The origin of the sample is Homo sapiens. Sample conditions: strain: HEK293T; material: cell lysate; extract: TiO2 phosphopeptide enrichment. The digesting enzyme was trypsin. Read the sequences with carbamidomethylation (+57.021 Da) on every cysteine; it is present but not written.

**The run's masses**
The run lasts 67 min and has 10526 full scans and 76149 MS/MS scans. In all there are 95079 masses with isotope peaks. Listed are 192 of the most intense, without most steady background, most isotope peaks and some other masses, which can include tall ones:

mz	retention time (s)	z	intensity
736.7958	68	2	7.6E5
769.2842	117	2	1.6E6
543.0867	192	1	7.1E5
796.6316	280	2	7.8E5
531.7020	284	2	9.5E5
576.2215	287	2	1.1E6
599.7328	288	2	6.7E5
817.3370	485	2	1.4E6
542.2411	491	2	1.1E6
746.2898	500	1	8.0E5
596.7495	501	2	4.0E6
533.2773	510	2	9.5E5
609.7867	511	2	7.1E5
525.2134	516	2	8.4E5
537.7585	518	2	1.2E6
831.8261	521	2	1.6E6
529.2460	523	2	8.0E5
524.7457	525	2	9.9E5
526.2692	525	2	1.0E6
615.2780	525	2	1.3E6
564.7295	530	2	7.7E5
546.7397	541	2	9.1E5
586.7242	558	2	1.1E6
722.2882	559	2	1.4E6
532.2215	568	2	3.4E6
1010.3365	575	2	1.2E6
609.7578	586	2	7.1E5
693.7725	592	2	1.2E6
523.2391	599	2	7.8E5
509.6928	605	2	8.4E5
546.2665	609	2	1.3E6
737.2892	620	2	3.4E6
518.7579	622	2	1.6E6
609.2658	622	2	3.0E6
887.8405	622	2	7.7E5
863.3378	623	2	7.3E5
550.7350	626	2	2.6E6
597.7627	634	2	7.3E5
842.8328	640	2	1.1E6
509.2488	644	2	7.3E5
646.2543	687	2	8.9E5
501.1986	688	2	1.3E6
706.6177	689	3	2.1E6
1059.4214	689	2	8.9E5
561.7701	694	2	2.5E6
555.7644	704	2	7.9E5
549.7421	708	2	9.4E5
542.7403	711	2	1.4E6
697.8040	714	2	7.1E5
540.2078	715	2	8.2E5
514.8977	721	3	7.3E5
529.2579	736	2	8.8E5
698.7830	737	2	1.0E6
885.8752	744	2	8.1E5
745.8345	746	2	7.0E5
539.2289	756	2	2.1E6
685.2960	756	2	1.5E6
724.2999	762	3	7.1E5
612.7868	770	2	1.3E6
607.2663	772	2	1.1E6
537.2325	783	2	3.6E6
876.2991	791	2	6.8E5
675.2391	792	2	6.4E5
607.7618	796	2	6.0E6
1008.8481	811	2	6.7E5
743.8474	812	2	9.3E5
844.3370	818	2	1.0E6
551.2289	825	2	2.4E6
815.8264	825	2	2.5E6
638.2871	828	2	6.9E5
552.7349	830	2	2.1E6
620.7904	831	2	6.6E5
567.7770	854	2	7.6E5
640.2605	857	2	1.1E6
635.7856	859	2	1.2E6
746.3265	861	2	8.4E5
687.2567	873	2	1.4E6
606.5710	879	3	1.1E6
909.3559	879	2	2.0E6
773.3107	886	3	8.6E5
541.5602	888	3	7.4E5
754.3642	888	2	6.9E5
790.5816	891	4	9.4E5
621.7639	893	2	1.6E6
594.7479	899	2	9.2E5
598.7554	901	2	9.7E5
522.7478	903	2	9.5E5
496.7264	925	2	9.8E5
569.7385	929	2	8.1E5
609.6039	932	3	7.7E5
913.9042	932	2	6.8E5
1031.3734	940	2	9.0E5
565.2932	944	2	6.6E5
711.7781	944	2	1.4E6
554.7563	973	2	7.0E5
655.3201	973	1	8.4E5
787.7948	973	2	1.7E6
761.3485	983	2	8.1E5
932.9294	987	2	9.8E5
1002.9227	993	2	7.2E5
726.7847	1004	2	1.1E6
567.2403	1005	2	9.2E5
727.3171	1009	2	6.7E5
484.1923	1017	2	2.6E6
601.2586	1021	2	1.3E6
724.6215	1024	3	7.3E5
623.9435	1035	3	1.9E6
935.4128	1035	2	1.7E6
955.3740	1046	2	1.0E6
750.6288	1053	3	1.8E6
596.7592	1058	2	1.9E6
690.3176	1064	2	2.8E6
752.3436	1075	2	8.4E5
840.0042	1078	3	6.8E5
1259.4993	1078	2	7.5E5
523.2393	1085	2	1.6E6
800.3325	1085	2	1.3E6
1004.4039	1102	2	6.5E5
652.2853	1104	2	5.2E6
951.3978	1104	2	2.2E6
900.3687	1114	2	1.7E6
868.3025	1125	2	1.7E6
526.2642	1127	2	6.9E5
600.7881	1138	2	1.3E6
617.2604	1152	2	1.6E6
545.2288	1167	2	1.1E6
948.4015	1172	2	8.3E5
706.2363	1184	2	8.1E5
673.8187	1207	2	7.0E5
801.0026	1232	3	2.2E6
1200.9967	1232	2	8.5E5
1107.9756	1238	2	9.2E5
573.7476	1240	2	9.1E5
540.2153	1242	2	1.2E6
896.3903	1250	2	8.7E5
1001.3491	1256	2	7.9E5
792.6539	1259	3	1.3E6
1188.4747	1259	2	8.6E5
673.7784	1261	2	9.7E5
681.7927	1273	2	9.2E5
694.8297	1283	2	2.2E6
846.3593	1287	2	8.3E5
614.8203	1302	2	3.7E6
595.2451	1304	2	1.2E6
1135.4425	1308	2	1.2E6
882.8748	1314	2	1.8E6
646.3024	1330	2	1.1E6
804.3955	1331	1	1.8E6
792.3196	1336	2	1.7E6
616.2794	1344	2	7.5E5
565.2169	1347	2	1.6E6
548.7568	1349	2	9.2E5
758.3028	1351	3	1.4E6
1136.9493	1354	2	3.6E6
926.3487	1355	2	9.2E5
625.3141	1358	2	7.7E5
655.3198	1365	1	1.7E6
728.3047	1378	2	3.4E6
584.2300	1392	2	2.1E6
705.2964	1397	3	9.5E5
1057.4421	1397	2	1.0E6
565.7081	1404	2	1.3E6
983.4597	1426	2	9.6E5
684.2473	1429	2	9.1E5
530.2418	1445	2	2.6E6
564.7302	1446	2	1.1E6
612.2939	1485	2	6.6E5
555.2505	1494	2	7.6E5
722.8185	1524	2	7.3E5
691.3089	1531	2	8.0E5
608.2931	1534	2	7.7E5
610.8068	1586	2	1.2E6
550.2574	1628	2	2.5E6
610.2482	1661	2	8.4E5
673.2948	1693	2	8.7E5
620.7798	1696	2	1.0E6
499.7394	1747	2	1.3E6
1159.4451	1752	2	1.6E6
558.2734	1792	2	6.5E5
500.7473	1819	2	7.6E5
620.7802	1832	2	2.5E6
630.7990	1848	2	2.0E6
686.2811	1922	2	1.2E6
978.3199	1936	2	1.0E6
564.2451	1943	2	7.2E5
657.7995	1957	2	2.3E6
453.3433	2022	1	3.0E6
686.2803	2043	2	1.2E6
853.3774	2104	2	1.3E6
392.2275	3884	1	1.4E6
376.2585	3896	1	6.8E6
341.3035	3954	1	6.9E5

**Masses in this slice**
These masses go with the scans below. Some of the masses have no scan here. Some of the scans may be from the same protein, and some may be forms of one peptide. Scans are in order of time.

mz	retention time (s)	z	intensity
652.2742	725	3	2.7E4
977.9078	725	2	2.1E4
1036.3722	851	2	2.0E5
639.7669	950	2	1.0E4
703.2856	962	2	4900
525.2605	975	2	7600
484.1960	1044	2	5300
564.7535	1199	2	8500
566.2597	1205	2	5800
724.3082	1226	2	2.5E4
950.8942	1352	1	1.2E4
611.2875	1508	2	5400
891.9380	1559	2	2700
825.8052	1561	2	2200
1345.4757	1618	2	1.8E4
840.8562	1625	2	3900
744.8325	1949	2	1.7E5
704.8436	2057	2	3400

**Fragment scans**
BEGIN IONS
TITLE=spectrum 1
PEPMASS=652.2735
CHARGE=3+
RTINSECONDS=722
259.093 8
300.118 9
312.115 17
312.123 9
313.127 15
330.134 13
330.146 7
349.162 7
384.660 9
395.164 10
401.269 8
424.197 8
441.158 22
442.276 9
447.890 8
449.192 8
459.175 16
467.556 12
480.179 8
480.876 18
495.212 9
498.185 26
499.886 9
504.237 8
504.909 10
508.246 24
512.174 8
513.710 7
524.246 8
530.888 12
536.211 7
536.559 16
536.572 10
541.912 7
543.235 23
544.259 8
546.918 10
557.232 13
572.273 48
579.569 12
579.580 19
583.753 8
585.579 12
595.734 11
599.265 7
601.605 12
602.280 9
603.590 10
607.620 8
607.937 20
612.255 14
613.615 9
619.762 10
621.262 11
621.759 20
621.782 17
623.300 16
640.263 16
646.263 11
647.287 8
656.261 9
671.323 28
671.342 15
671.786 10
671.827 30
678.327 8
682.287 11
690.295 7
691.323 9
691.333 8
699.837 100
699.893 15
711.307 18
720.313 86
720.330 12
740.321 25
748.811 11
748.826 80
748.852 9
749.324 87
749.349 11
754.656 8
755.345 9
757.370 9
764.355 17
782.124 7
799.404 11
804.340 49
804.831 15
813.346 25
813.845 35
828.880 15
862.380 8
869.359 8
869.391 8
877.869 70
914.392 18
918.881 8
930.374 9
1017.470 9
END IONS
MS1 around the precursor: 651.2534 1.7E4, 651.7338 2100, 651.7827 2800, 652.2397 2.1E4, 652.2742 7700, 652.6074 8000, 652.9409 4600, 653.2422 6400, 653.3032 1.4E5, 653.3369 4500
Identified fragments: 682.287 is y5; 449.192 is y7^2; 513.710 is y8^2; 557.232 is y9^2; 621.262 is y11^2; 671.786 is y12^2; 720.313 is y13^2; 748.826 is y14^2; 813.346 is y15^2; 877.869 is y16^2; 585.579 is y16^3; 330.134 is b3; 459.175 is b4; 799.404 is y7-H3PO4; 508.246 is y9-H3PO4^2; 583.753 is y10-H2O^2; 572.273 is y11-H3PO4^2; 612.255 is y11-H2O^2; 671.323 is y13-H3PO4^2; 711.307 is y13-H2O^2; 699.837 is y14-H3PO4^2; 740.321 is y14-NH3^2; 764.355 is y15-H3PO4^2; 804.340 is y15-H2O^2; 804.831 is y15-NH3^2; 828.880 is y16-H3PO4^2; 869.359 is y16-NH3^2; 312.115 is b3-H2O; 441.158 is b4-H2O; 498.185 is b5-H2O; 646.263 is parent-H2O^3; 259.093 is EE internal; 671.827 is y13-H3PO4^2 isotope; 749.324 is y14^2 isotope; 813.845 is y15^2 isotope
Ranking:
1. EAEEGPTGASESQDS(+79.97)PRK (confidence 90%)
2. EAEEGPTGASES(+79.97)QDSPRK (confidence 10%)
Protein: SH3 and PX domain-containing protein 2A (SH3PXD2A, Q5TCZ1)

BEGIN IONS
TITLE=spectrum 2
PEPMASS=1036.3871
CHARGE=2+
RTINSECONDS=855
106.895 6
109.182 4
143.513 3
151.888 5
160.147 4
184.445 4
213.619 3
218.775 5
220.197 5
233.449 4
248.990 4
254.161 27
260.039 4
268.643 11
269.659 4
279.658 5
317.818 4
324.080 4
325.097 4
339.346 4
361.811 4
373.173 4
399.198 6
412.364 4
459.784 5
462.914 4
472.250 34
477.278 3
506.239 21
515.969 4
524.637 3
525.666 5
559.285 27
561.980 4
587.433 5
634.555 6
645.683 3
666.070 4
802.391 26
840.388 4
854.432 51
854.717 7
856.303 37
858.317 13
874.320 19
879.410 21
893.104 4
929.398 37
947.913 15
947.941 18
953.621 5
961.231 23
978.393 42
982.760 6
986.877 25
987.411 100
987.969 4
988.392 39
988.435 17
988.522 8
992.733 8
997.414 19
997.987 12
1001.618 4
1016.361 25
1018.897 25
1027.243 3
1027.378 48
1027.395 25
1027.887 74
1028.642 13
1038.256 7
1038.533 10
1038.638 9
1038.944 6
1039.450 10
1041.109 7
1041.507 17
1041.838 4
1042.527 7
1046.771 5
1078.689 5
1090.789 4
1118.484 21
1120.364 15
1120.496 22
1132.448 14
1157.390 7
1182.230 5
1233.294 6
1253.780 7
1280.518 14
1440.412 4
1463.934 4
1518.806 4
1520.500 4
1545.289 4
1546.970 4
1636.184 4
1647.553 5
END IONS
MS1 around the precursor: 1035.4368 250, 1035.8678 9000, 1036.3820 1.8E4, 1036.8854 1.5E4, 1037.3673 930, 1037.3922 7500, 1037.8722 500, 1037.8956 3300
Identified fragments: 472.250 is y4; 559.285 is y5; 854.432 is y8; 1118.484 is y10; 254.161 is b2; 506.239 is b4; 856.303 is b8-H3PO4; 1120.364 is b10-H3PO4; 987.411 is parent-H3PO4^2; 1027.378 is parent-H2O^2; 1027.887 is parent-NH3^2
Ranking:
1. RPDHS(+79.97)GGS(+79.97)PS(+79.97)PPTSEPAR (confidence 45%)
2. other (confidence 55%)
Protein: Smad nuclear-interacting protein 1 (SNIP1, Q8TAD8), if the peptide is right

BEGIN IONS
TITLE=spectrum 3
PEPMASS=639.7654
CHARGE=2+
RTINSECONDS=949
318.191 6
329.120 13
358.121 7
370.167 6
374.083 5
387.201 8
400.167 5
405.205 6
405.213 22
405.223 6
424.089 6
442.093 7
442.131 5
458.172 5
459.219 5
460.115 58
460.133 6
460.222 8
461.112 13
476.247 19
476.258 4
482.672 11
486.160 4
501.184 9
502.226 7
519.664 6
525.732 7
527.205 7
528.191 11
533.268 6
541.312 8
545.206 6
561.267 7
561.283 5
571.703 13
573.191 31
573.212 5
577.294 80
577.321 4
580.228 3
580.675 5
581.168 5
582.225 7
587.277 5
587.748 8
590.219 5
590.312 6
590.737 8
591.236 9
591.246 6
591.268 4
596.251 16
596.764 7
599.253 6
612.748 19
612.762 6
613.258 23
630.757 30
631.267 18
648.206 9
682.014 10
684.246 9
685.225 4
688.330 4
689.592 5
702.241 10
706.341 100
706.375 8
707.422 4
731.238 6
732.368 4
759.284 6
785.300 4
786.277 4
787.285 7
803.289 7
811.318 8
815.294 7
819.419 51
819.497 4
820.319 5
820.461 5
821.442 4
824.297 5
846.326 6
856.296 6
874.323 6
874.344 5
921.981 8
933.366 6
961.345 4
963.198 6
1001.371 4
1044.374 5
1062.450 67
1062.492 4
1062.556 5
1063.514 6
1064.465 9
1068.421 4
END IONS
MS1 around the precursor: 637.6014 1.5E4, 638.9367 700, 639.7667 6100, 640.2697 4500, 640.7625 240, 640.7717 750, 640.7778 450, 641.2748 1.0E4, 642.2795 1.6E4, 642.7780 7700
Identified fragments: 405.205 is y4; 476.247 is y5; 577.294 is y6; 706.341 is y7; 819.419 is y8; 1062.450 is y9; 596.251 is y10^2; 460.115 is b3; 573.191 is b4; 702.241 is b5; 803.289 is b6; 874.323 is b7; 961.345 is b8; 387.201 is y4-H2O; 459.219 is y5-NH3; 688.330 is y7-H2O; 587.748 is y10-NH3^2; 442.093 is b3-H2O; 856.296 is b7-H2O; 846.326 is a7; 933.366 is a8; 630.757 is parent-H2O^2; 486.160 is EY(+79.97)I internal
Ranking:
1. SEY(+79.97)IETASGNK (confidence 99%)
Protein: Dynactin subunit 5 (DCTN5, Q9BTE1)

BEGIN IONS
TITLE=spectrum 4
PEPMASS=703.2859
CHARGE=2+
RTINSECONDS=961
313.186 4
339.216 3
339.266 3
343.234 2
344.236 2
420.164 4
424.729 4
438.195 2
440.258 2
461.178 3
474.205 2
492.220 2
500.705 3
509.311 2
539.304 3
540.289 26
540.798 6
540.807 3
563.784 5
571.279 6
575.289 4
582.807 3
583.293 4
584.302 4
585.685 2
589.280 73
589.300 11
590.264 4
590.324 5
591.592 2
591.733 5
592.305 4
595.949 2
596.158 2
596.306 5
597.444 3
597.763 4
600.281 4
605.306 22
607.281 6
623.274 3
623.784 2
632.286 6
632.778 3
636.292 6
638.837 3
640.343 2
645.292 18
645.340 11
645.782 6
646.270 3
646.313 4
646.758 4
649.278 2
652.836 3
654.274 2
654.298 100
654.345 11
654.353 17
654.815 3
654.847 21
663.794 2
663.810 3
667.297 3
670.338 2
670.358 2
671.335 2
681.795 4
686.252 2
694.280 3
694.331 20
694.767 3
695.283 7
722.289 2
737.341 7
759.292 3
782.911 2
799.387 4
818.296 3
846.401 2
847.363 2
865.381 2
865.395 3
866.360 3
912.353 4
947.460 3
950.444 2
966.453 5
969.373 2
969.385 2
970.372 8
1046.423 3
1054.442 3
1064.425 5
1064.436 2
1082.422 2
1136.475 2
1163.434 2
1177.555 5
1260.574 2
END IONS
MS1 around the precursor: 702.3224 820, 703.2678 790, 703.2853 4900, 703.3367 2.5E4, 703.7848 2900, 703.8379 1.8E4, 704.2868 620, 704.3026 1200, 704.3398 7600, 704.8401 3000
Identified fragments: 686.252 is y5; 912.353 is y7; 969.373 is y8; 339.216 is b3-H3PO4; 420.164 is b3-NH3; 1064.425 is b9-H3PO4; 654.298 is parent-H3PO4^2; 694.280 is parent-H2O^2; 694.767 is parent-NH3^2
Ranking:
1. RIS(+79.97)GPECTT(+79.97)PK (confidence 40%)
2. RIS(+79.97)GPECT(+79.97)TPK (confidence 35%)
3. RISGPECT(+79.97)T(+79.97)PK (confidence 10%)
Protein: Transcription initiation factor TFIID subunit 3 (TAF3, Q5VWG9)

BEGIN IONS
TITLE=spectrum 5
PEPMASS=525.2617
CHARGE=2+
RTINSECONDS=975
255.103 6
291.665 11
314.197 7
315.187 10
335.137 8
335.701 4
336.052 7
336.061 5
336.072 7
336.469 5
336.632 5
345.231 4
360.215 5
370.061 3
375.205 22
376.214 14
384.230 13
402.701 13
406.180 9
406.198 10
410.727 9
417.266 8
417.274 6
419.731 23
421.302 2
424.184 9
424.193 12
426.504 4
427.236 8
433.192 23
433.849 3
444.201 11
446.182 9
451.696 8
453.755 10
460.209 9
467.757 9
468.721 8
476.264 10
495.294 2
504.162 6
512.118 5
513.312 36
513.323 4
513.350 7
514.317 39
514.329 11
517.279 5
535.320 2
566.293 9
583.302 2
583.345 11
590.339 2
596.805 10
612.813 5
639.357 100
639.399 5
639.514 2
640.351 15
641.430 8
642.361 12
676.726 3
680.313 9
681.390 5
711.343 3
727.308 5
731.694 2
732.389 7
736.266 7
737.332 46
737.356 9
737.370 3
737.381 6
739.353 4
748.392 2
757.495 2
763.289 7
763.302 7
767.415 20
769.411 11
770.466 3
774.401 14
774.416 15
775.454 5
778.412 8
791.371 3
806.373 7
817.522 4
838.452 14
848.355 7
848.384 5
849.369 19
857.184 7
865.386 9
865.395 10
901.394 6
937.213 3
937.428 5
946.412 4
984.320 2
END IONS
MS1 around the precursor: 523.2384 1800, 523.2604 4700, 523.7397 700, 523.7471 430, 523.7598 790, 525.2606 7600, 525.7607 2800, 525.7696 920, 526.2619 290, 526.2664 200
Identified fragments: 345.231 is y3; 513.312 is y5; 680.313 is y6; 737.332 is y7; 865.395 is y8; 433.192 is y8^2; 468.721 is y9^2; 639.357 is y7-H3PO4; 767.415 is y8-H3PO4; 848.355 is y8-NH3; 424.193 is y8-H2O^2; 838.452 is y9-H3PO4; 419.731 is y9-H3PO4^2; 460.209 is y9-NH3^2; 476.264 is parent-H3PO4^2
Ranking:
1. LAQGS(+79.97)PAVAR (confidence 99%)
Protein: SH3 and PX domain-containing protein 2A (SH3PXD2A, Q5TCZ1)

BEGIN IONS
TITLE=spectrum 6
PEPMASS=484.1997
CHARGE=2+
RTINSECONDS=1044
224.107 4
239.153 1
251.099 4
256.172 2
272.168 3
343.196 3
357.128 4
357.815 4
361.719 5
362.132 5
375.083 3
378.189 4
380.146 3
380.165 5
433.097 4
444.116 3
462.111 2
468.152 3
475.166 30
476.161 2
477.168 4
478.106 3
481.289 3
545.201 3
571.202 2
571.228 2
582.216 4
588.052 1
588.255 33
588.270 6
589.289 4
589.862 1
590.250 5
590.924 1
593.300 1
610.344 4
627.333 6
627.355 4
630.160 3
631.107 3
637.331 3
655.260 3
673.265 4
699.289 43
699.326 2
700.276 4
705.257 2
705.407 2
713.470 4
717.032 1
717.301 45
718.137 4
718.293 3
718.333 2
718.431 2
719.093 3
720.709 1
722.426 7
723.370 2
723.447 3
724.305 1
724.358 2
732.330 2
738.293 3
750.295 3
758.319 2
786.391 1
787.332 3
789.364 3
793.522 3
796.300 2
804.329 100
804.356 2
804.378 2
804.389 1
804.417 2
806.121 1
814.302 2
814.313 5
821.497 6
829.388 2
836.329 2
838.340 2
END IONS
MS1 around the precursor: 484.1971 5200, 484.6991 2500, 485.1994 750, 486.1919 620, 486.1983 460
Identified fragments: 475.166 is y3; 588.255 is y4; 717.301 is y5; 804.329 is y6; 251.099 is b2; 380.146 is b3; 571.228 is y4-NH3; 699.289 is y5-H2O; 700.276 is y5-NH3; 362.132 is b3-H2O
Ranking:
1. YSELY(+79.97)GR (confidence 95%)
Protein: Transcription initiation factor TFIID subunit 3 (TAF3, Q5VWG9)

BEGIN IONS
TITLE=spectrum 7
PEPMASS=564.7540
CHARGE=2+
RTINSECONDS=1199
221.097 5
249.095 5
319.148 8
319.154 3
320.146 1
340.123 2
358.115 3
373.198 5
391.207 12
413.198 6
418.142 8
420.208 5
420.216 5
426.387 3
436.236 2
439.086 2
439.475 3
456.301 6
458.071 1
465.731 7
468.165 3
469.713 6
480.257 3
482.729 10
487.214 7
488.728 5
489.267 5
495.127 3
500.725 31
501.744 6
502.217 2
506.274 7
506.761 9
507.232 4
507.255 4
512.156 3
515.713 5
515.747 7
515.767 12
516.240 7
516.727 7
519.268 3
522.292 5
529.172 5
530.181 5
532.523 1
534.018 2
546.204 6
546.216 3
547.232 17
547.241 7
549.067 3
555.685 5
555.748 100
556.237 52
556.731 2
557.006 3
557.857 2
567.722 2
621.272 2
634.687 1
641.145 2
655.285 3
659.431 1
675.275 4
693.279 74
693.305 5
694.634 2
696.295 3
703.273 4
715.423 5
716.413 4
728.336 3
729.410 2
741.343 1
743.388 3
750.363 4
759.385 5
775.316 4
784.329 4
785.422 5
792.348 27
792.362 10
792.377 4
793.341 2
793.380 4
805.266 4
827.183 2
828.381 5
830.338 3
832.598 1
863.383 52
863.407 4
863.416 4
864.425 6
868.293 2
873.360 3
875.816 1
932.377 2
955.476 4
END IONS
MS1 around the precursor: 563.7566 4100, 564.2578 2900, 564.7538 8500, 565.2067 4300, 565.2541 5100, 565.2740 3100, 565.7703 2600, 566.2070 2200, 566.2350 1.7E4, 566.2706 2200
Identified fragments: 546.204 is y3; 693.279 is y4; 792.348 is y5; 863.383 is y6; 500.725 is y7^2; 436.236 is b4; 775.316 is y5-NH3; 249.095 is b2-NH3; 319.154 is b3-H2O; 515.767 is parent-H3PO4^2; 555.748 is parent-H2O^2; 556.237 is parent-NH3^2
Ranking:
1. QHAVFQY(+79.97)R (confidence 99%)
Protein: Smad nuclear-interacting protein 1 (SNIP1, Q8TAD8)

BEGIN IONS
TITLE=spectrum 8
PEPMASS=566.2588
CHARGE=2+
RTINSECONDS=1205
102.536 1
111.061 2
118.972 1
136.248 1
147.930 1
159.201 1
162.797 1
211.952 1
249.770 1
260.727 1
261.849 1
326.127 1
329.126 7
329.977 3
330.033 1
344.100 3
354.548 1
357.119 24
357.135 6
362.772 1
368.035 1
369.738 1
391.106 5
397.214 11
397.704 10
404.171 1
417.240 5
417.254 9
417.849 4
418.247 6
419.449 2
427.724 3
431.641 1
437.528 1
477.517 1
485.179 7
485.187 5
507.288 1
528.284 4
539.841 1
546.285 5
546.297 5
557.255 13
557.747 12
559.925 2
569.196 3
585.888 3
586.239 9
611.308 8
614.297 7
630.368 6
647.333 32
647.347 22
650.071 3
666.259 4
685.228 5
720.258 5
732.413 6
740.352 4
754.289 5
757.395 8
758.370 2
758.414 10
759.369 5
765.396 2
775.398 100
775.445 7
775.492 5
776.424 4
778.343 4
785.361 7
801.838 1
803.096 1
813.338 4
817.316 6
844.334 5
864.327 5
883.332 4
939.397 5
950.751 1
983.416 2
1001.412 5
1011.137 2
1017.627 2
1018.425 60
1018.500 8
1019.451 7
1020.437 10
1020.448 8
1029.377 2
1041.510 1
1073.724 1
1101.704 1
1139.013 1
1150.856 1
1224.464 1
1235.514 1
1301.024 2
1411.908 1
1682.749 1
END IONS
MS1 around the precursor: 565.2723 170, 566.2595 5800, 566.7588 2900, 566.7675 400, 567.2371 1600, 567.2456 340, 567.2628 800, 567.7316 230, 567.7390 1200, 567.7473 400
Identified fragments: 417.240 is y3; 546.285 is y4; 647.333 is y5; 775.398 is y6; 1018.425 is y7; 357.119 is b2; 485.179 is b3; 528.284 is y4-H2O; 758.370 is y6-NH3; 569.196 is b4-NH3; 939.397 is b7-H2O; 329.126 is a2; 557.255 is parent-H2O^2; 557.747 is parent-NH3^2
Ranking:
1. IY(+79.97)QTEELR (confidence 99%)
Protein: Testis-expressed protein 10 (TEX10, Q9NXF1)

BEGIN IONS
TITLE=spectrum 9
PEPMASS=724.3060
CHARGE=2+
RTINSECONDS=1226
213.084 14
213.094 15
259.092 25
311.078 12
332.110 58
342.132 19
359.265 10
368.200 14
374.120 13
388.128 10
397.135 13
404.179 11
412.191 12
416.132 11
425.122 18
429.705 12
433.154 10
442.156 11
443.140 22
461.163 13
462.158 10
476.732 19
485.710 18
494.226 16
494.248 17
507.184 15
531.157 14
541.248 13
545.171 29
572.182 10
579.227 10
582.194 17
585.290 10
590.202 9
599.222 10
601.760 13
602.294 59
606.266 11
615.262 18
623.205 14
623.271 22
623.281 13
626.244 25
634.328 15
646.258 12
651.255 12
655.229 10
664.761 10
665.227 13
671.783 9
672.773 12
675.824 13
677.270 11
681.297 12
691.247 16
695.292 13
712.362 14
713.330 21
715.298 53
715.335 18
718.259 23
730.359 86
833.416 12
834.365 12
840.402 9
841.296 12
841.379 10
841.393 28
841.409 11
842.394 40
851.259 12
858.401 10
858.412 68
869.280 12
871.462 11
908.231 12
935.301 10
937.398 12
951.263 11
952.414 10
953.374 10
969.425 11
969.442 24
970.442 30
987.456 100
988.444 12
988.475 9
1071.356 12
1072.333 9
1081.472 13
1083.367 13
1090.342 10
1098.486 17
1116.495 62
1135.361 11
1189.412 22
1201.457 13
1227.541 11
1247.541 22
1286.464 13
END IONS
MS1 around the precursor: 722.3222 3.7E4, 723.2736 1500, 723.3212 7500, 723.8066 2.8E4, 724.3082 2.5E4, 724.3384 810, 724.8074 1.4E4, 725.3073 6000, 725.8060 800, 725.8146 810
Identified fragments: 359.265 is y3; 602.294 is y4; 730.359 is y5; 858.412 is y6; 429.705 is y6^2; 987.456 is y7; 494.226 is y7^2; 1116.495 is y8; 623.271 is y9^2; 332.110 is b3; 590.202 is b5; 718.259 is b6; 713.330 is y5-NH3; 841.379 is y6-NH3; 969.442 is y7-H2O; 970.442 is y7-NH3; 485.710 is y7-NH3^2; 1098.486 is y8-H2O; 1227.541 is y9-H2O; 671.783 is y10-H2O^2; 443.140 is b4-H2O; 572.182 is b5-H2O; 1072.333 is b8-NH3; 715.298 is parent-H2O^2; 259.092 is EE internal; 374.120 is DEE internal; 599.222 is QQY(+79.97)V internal
Ranking:
1. SDEEEQQY(+79.97)VIK (confidence 99%)
Protein: E3 SUMO-protein ligase ZNF451 (ZNF451, Q9Y4E5)

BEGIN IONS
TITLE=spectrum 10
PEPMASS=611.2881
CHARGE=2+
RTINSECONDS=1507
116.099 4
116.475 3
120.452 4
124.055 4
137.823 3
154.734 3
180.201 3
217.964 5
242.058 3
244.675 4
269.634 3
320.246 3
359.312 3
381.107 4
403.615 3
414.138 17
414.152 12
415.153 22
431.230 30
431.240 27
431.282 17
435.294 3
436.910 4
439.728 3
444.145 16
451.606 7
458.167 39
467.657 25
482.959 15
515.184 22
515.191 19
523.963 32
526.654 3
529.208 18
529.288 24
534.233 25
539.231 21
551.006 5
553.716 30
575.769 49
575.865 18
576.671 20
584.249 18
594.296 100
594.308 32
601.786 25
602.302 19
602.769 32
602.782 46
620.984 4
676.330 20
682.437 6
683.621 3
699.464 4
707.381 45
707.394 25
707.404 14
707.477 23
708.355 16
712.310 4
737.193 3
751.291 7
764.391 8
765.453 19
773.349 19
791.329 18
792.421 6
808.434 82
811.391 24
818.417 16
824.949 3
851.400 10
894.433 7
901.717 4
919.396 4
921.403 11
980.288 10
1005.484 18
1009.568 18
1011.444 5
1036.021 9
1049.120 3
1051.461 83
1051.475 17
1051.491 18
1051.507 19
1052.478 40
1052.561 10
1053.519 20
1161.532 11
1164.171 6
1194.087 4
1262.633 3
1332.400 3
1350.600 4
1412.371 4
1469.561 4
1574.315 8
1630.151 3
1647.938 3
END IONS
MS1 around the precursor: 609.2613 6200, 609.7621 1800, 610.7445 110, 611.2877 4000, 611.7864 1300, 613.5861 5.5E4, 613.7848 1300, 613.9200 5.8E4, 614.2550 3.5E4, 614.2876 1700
Identified fragments: 431.240 is y3; 594.296 is y4; 707.381 is y5; 808.434 is y6; 1051.461 is y7; 575.769 is y8^2; 414.138 is b3; 515.191 is b4; 791.329 is b6; 919.396 is b7; 602.769 is parent-NH3^2; 458.167 is Y(+79.97)TL internal
Ranking:
1. AVY(+79.97)TLYQQR (confidence 99%)
Protein: Testis-expressed protein 10 (TEX10, Q9NXF1)

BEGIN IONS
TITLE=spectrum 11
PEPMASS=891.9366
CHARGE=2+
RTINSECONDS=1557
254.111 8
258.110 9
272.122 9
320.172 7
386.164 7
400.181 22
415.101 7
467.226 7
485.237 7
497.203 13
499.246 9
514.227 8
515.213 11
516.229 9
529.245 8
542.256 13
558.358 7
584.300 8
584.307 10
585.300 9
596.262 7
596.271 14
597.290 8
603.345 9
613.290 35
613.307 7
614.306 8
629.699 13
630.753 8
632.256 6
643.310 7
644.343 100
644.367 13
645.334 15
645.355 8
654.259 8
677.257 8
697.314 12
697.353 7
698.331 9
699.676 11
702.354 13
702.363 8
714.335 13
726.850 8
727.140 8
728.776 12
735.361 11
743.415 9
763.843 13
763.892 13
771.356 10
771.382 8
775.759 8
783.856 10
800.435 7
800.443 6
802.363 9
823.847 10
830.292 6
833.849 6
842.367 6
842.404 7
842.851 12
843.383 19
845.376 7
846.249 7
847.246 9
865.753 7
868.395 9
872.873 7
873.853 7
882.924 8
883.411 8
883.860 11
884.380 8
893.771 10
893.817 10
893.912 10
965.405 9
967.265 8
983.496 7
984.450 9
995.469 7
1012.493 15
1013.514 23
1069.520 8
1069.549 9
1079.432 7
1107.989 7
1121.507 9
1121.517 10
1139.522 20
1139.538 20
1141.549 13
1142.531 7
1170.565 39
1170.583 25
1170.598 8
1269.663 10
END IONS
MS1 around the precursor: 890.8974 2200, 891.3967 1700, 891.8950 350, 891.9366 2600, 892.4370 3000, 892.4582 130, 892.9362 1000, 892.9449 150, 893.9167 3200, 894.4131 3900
Identified fragments: 644.343 is y6; 743.415 is y7; 800.435 is y8; 1012.493 is y10; 1069.520 is y11; 1170.583 is y12; 1269.663 is y13; 258.110 is b3; 400.181 is b5; 514.227 is b6; 613.290 is b7; 714.335 is b8; 771.356 is b9; 1139.538 is b13; 995.469 is y10-NH3; 497.203 is b6-NH3; 596.271 is b7-NH3; 697.314 is b8-NH3; 1121.517 is b13-H2O; 585.300 is a7; 882.924 is parent-H2O^2; 883.411 is parent-NH3^2
Ranking:
1. GAEAANVTGPDGVPVEGSR (confidence 99%)
Protein: Y-box-binding protein 3 (YBX3, P16989)

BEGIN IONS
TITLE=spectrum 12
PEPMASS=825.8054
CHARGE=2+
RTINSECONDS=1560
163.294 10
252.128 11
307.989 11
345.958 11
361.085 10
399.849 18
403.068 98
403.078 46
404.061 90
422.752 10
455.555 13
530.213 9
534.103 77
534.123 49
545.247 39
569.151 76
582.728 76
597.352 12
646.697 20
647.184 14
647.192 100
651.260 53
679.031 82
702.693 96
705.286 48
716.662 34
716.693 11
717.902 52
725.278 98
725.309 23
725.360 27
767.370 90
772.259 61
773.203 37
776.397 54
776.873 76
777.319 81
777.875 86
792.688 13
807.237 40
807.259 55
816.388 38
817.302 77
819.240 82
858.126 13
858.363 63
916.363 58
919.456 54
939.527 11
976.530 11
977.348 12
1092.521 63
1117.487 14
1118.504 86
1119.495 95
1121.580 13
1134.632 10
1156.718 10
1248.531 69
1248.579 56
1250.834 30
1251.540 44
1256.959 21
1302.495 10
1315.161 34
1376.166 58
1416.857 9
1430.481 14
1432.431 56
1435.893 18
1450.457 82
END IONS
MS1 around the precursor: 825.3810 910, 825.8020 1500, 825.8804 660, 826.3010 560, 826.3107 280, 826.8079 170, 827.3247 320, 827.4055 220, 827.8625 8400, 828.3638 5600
Identified fragments: none made
Ranking: unknown

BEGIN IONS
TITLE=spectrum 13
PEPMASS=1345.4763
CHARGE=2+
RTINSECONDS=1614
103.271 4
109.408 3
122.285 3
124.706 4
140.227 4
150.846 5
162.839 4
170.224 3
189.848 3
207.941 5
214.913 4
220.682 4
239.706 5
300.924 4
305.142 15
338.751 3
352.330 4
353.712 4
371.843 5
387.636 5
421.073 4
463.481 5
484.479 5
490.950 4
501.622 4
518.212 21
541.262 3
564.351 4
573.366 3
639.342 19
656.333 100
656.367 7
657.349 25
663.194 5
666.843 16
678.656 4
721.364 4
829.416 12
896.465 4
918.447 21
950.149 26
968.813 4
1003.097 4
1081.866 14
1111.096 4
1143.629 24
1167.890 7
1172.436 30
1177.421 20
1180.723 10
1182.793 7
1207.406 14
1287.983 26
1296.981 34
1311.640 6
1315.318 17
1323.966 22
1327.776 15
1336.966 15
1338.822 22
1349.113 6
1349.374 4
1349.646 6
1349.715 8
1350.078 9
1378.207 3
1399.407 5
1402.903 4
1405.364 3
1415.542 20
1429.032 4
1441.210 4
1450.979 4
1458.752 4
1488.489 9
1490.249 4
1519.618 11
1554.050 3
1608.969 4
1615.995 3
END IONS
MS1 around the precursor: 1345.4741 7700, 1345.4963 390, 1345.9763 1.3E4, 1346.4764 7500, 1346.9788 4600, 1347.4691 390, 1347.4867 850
Identified fragments: 656.333 is y6; 918.447 is y8; 1415.542 is y13; 1488.489 is b14-H3PO4; 1336.966 is parent-NH3^2
Ranking:
1. NY(+79.97)AGEEEEEGSGSS(+79.97)EGFDPPATDR (confidence 30%)
2. NY(+79.97)AGEEEEEGSGS(+79.97)SEGFDPPATDR (confidence 10%)
3. NYAGEEEEEGS(+79.97)GSS(+79.97)EGFDPPATDR (confidence 10%)
4. other (confidence 50%)
Protein: Y-box-binding protein 3 (YBX3, P16989), if the peptide is right

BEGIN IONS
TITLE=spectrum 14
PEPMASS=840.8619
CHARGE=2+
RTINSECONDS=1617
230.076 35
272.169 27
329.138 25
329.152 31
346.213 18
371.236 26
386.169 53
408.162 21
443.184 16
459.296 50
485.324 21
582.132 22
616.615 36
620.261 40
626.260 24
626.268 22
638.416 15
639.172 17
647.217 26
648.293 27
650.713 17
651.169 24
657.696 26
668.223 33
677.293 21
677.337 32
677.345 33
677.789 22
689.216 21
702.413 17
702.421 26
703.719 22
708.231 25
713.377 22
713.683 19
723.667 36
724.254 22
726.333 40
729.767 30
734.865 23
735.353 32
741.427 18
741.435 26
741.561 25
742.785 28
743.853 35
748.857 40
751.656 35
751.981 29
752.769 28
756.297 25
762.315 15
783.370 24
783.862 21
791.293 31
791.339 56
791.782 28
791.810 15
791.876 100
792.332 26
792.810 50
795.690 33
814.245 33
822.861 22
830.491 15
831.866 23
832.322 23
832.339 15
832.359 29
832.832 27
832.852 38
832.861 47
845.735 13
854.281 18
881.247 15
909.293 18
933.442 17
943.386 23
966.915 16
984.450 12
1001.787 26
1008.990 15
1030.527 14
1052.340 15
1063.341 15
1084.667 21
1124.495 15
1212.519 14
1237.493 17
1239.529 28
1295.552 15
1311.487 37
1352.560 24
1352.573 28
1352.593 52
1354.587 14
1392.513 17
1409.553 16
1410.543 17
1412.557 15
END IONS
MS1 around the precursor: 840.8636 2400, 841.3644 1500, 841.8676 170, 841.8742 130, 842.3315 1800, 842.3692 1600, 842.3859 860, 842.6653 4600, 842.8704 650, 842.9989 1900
Identified fragments: 272.169 is y2; 371.236 is y3; 741.427 is y6; 1124.495 is y9; 1295.552 is y12; 648.293 is y12^2; 1352.593 is y13; 726.333 is y14^2; 230.076 is b2; 386.169 is b4; 443.184 is b5; 1409.553 is b14; 677.345 is y14-H3PO4^2; 734.865 is y15-H3PO4^2; 626.260 is b8-H2O; 1212.519 is b13-H3PO4; 1392.513 is b14-NH3; 791.876 is parent-H3PO4^2; 831.866 is parent-H2O^2; 832.359 is parent-NH3^2; 832.861 is parent-NH3^2 isotope
Ranking:
1. NDVGGGGSES(+79.97)QELVPR (confidence 80%)
2. NDVGGGGS(+79.97)ESQELVPR (confidence 20%)
Protein: Smad nuclear-interacting protein 1 (SNIP1, Q8TAD8)

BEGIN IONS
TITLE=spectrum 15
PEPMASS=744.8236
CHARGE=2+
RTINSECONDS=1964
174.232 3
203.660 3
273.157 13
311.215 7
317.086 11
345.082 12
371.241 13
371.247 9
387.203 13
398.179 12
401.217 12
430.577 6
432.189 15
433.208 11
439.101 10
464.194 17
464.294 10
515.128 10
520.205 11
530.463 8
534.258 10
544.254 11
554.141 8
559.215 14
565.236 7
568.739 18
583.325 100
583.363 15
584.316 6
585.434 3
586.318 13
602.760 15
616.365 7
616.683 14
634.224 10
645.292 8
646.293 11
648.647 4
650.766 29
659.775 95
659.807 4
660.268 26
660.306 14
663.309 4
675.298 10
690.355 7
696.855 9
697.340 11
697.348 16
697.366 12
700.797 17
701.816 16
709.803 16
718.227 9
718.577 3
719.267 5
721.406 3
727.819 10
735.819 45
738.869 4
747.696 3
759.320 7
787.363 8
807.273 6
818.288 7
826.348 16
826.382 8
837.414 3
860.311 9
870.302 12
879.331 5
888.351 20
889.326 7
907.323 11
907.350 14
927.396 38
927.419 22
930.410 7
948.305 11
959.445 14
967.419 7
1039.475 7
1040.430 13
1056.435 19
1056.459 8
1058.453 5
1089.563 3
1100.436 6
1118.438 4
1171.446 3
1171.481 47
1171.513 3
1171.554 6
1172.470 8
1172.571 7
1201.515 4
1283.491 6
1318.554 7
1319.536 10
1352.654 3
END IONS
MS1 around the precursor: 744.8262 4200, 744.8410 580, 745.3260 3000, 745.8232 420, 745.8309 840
Identified fragments: 371.241 is y3; 583.325 is y5; 826.348 is y6; 927.396 is y7; 464.194 is y7^2; 1056.435 is y8; 1171.481 is y9; 1318.554 is y10; 659.775 is y10^2; 433.208 is b4; 663.309 is b6; 520.205 is y8-NH3^2; 650.766 is y10-H2O^2; 700.797 is y11-NH3^2; 645.292 is b6-H2O; 735.819 is parent-H2O^2
Ranking:
1. AVFDETY(+79.97)PDPVR (confidence 99%)
Protein: Alanine--tRNA ligase, cytoplasmic (AARS1, P49588)

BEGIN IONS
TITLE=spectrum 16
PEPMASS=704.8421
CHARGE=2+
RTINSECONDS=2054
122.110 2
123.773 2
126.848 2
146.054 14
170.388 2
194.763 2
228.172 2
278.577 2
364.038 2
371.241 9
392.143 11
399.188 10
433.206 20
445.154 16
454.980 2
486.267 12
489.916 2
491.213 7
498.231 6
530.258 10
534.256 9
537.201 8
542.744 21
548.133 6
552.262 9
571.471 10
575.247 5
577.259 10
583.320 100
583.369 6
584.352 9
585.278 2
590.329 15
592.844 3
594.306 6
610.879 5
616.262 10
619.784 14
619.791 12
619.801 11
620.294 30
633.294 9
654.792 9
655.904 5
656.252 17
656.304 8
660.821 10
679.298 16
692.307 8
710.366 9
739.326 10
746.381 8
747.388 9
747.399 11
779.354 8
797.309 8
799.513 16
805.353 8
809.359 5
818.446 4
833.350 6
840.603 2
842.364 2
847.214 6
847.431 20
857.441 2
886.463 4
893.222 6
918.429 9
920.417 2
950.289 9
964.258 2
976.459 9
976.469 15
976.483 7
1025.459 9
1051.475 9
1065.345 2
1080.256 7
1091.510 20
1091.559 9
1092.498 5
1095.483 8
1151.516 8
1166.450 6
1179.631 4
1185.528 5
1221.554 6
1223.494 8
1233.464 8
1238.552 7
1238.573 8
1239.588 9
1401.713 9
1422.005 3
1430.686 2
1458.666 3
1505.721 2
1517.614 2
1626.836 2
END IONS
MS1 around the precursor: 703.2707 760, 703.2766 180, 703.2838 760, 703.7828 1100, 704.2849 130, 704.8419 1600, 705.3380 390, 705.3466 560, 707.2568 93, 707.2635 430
Compared with scan 15, the neutral mass is about 79.96 Da lighter. The peaks in common include scan 15's b4, y3 and y5. Shifted by that mass: that scan's y6 to 746.381, y7 to 847.431, y8 to 976.469, y9 to 1091.510, y10 to 1238.573.
Identified fragments: 371.241 is y3; 486.267 is y4; 583.320 is y5; 746.381 is y6; 847.431 is y7; 976.469 is y8; 1091.510 is y9; 1238.573 is y10; 619.791 is y10^2; 433.206 is b4; 1221.554 is y10-NH3; 660.821 is y11-NH3^2; 392.143 is FDE internal; 491.213 is VFDE internal
Ranking:
1. AVFDETYPDPVR (confidence 99%)
Protein: Alanine--tRNA ligase, cytoplasmic (AARS1, P49588)

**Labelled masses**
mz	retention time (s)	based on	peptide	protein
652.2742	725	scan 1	EAEEGPTGASESQDS(+79.97)PRK (site uncertain)	SH3PXD2A
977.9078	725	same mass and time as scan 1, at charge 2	EAEEGPTGASESQDS(+79.97)PRK (site uncertain)	SH3PXD2A
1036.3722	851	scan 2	RPDHS(+79.97)GGS(+79.97)PS(+79.97)PPTSEPAR (only a guess)	SNIP1, if the peptide is right
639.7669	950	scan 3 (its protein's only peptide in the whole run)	SEY(+79.97)IETASGNK	DCTN5 (rests on one peptide)
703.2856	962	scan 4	RIS(+79.97)GPECTT(+79.97)PK (site uncertain)	TAF3
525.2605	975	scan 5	LAQGS(+79.97)PAVAR	SH3PXD2A
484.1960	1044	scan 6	YSELY(+79.97)GR	TAF3
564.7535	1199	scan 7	QHAVFQY(+79.97)R	SNIP1
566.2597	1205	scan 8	IY(+79.97)QTEELR	TEX10
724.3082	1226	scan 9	SDEEEQQY(+79.97)VIK	ZNF451
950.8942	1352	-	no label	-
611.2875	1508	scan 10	AVY(+79.97)TLYQQR	TEX10
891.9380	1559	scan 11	GAEAANVTGPDGVPVEGSR	YBX3
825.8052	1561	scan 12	no label	-
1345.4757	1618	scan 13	NY(+79.97)AGEEEEEGSGSS(+79.97)EGFDPPATDR (only a guess)	YBX3, if the peptide is right
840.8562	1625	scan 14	NDVGGGGSES(+79.97)QELVPR (site uncertain)	SNIP1
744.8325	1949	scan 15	AVFDETY(+79.97)PDPVR	AARS1
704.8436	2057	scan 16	AVFDETYPDPVR	AARS1

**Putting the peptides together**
- Scans 1 and 5: 2 peptides of SH3 and PX domain-containing protein 2A (SH3PXD2A, Q5TCZ1). These scans cover residues 402-411 and 533-550 of its 1133 residues.
- Scans 4 and 6: 2 peptides of Transcription initiation factor TFIID subunit 3 (TAF3, Q5VWG9). These scans cover residues 52-58 and 425-435 of its 929 residues.
- Scans 7 and 14: 2 peptides of Smad nuclear-interacting protein 1 (SNIP1, Q8TAD8). These scans cover residues 193-208 and 302-309 of its 396 residues. Scan 2 may belong here too.
- Scans 8 and 10: 2 peptides of Testis-expressed protein 10 (TEX10, Q9NXF1). These scans cover residues 505-513 and 530-537 of its 929 residues.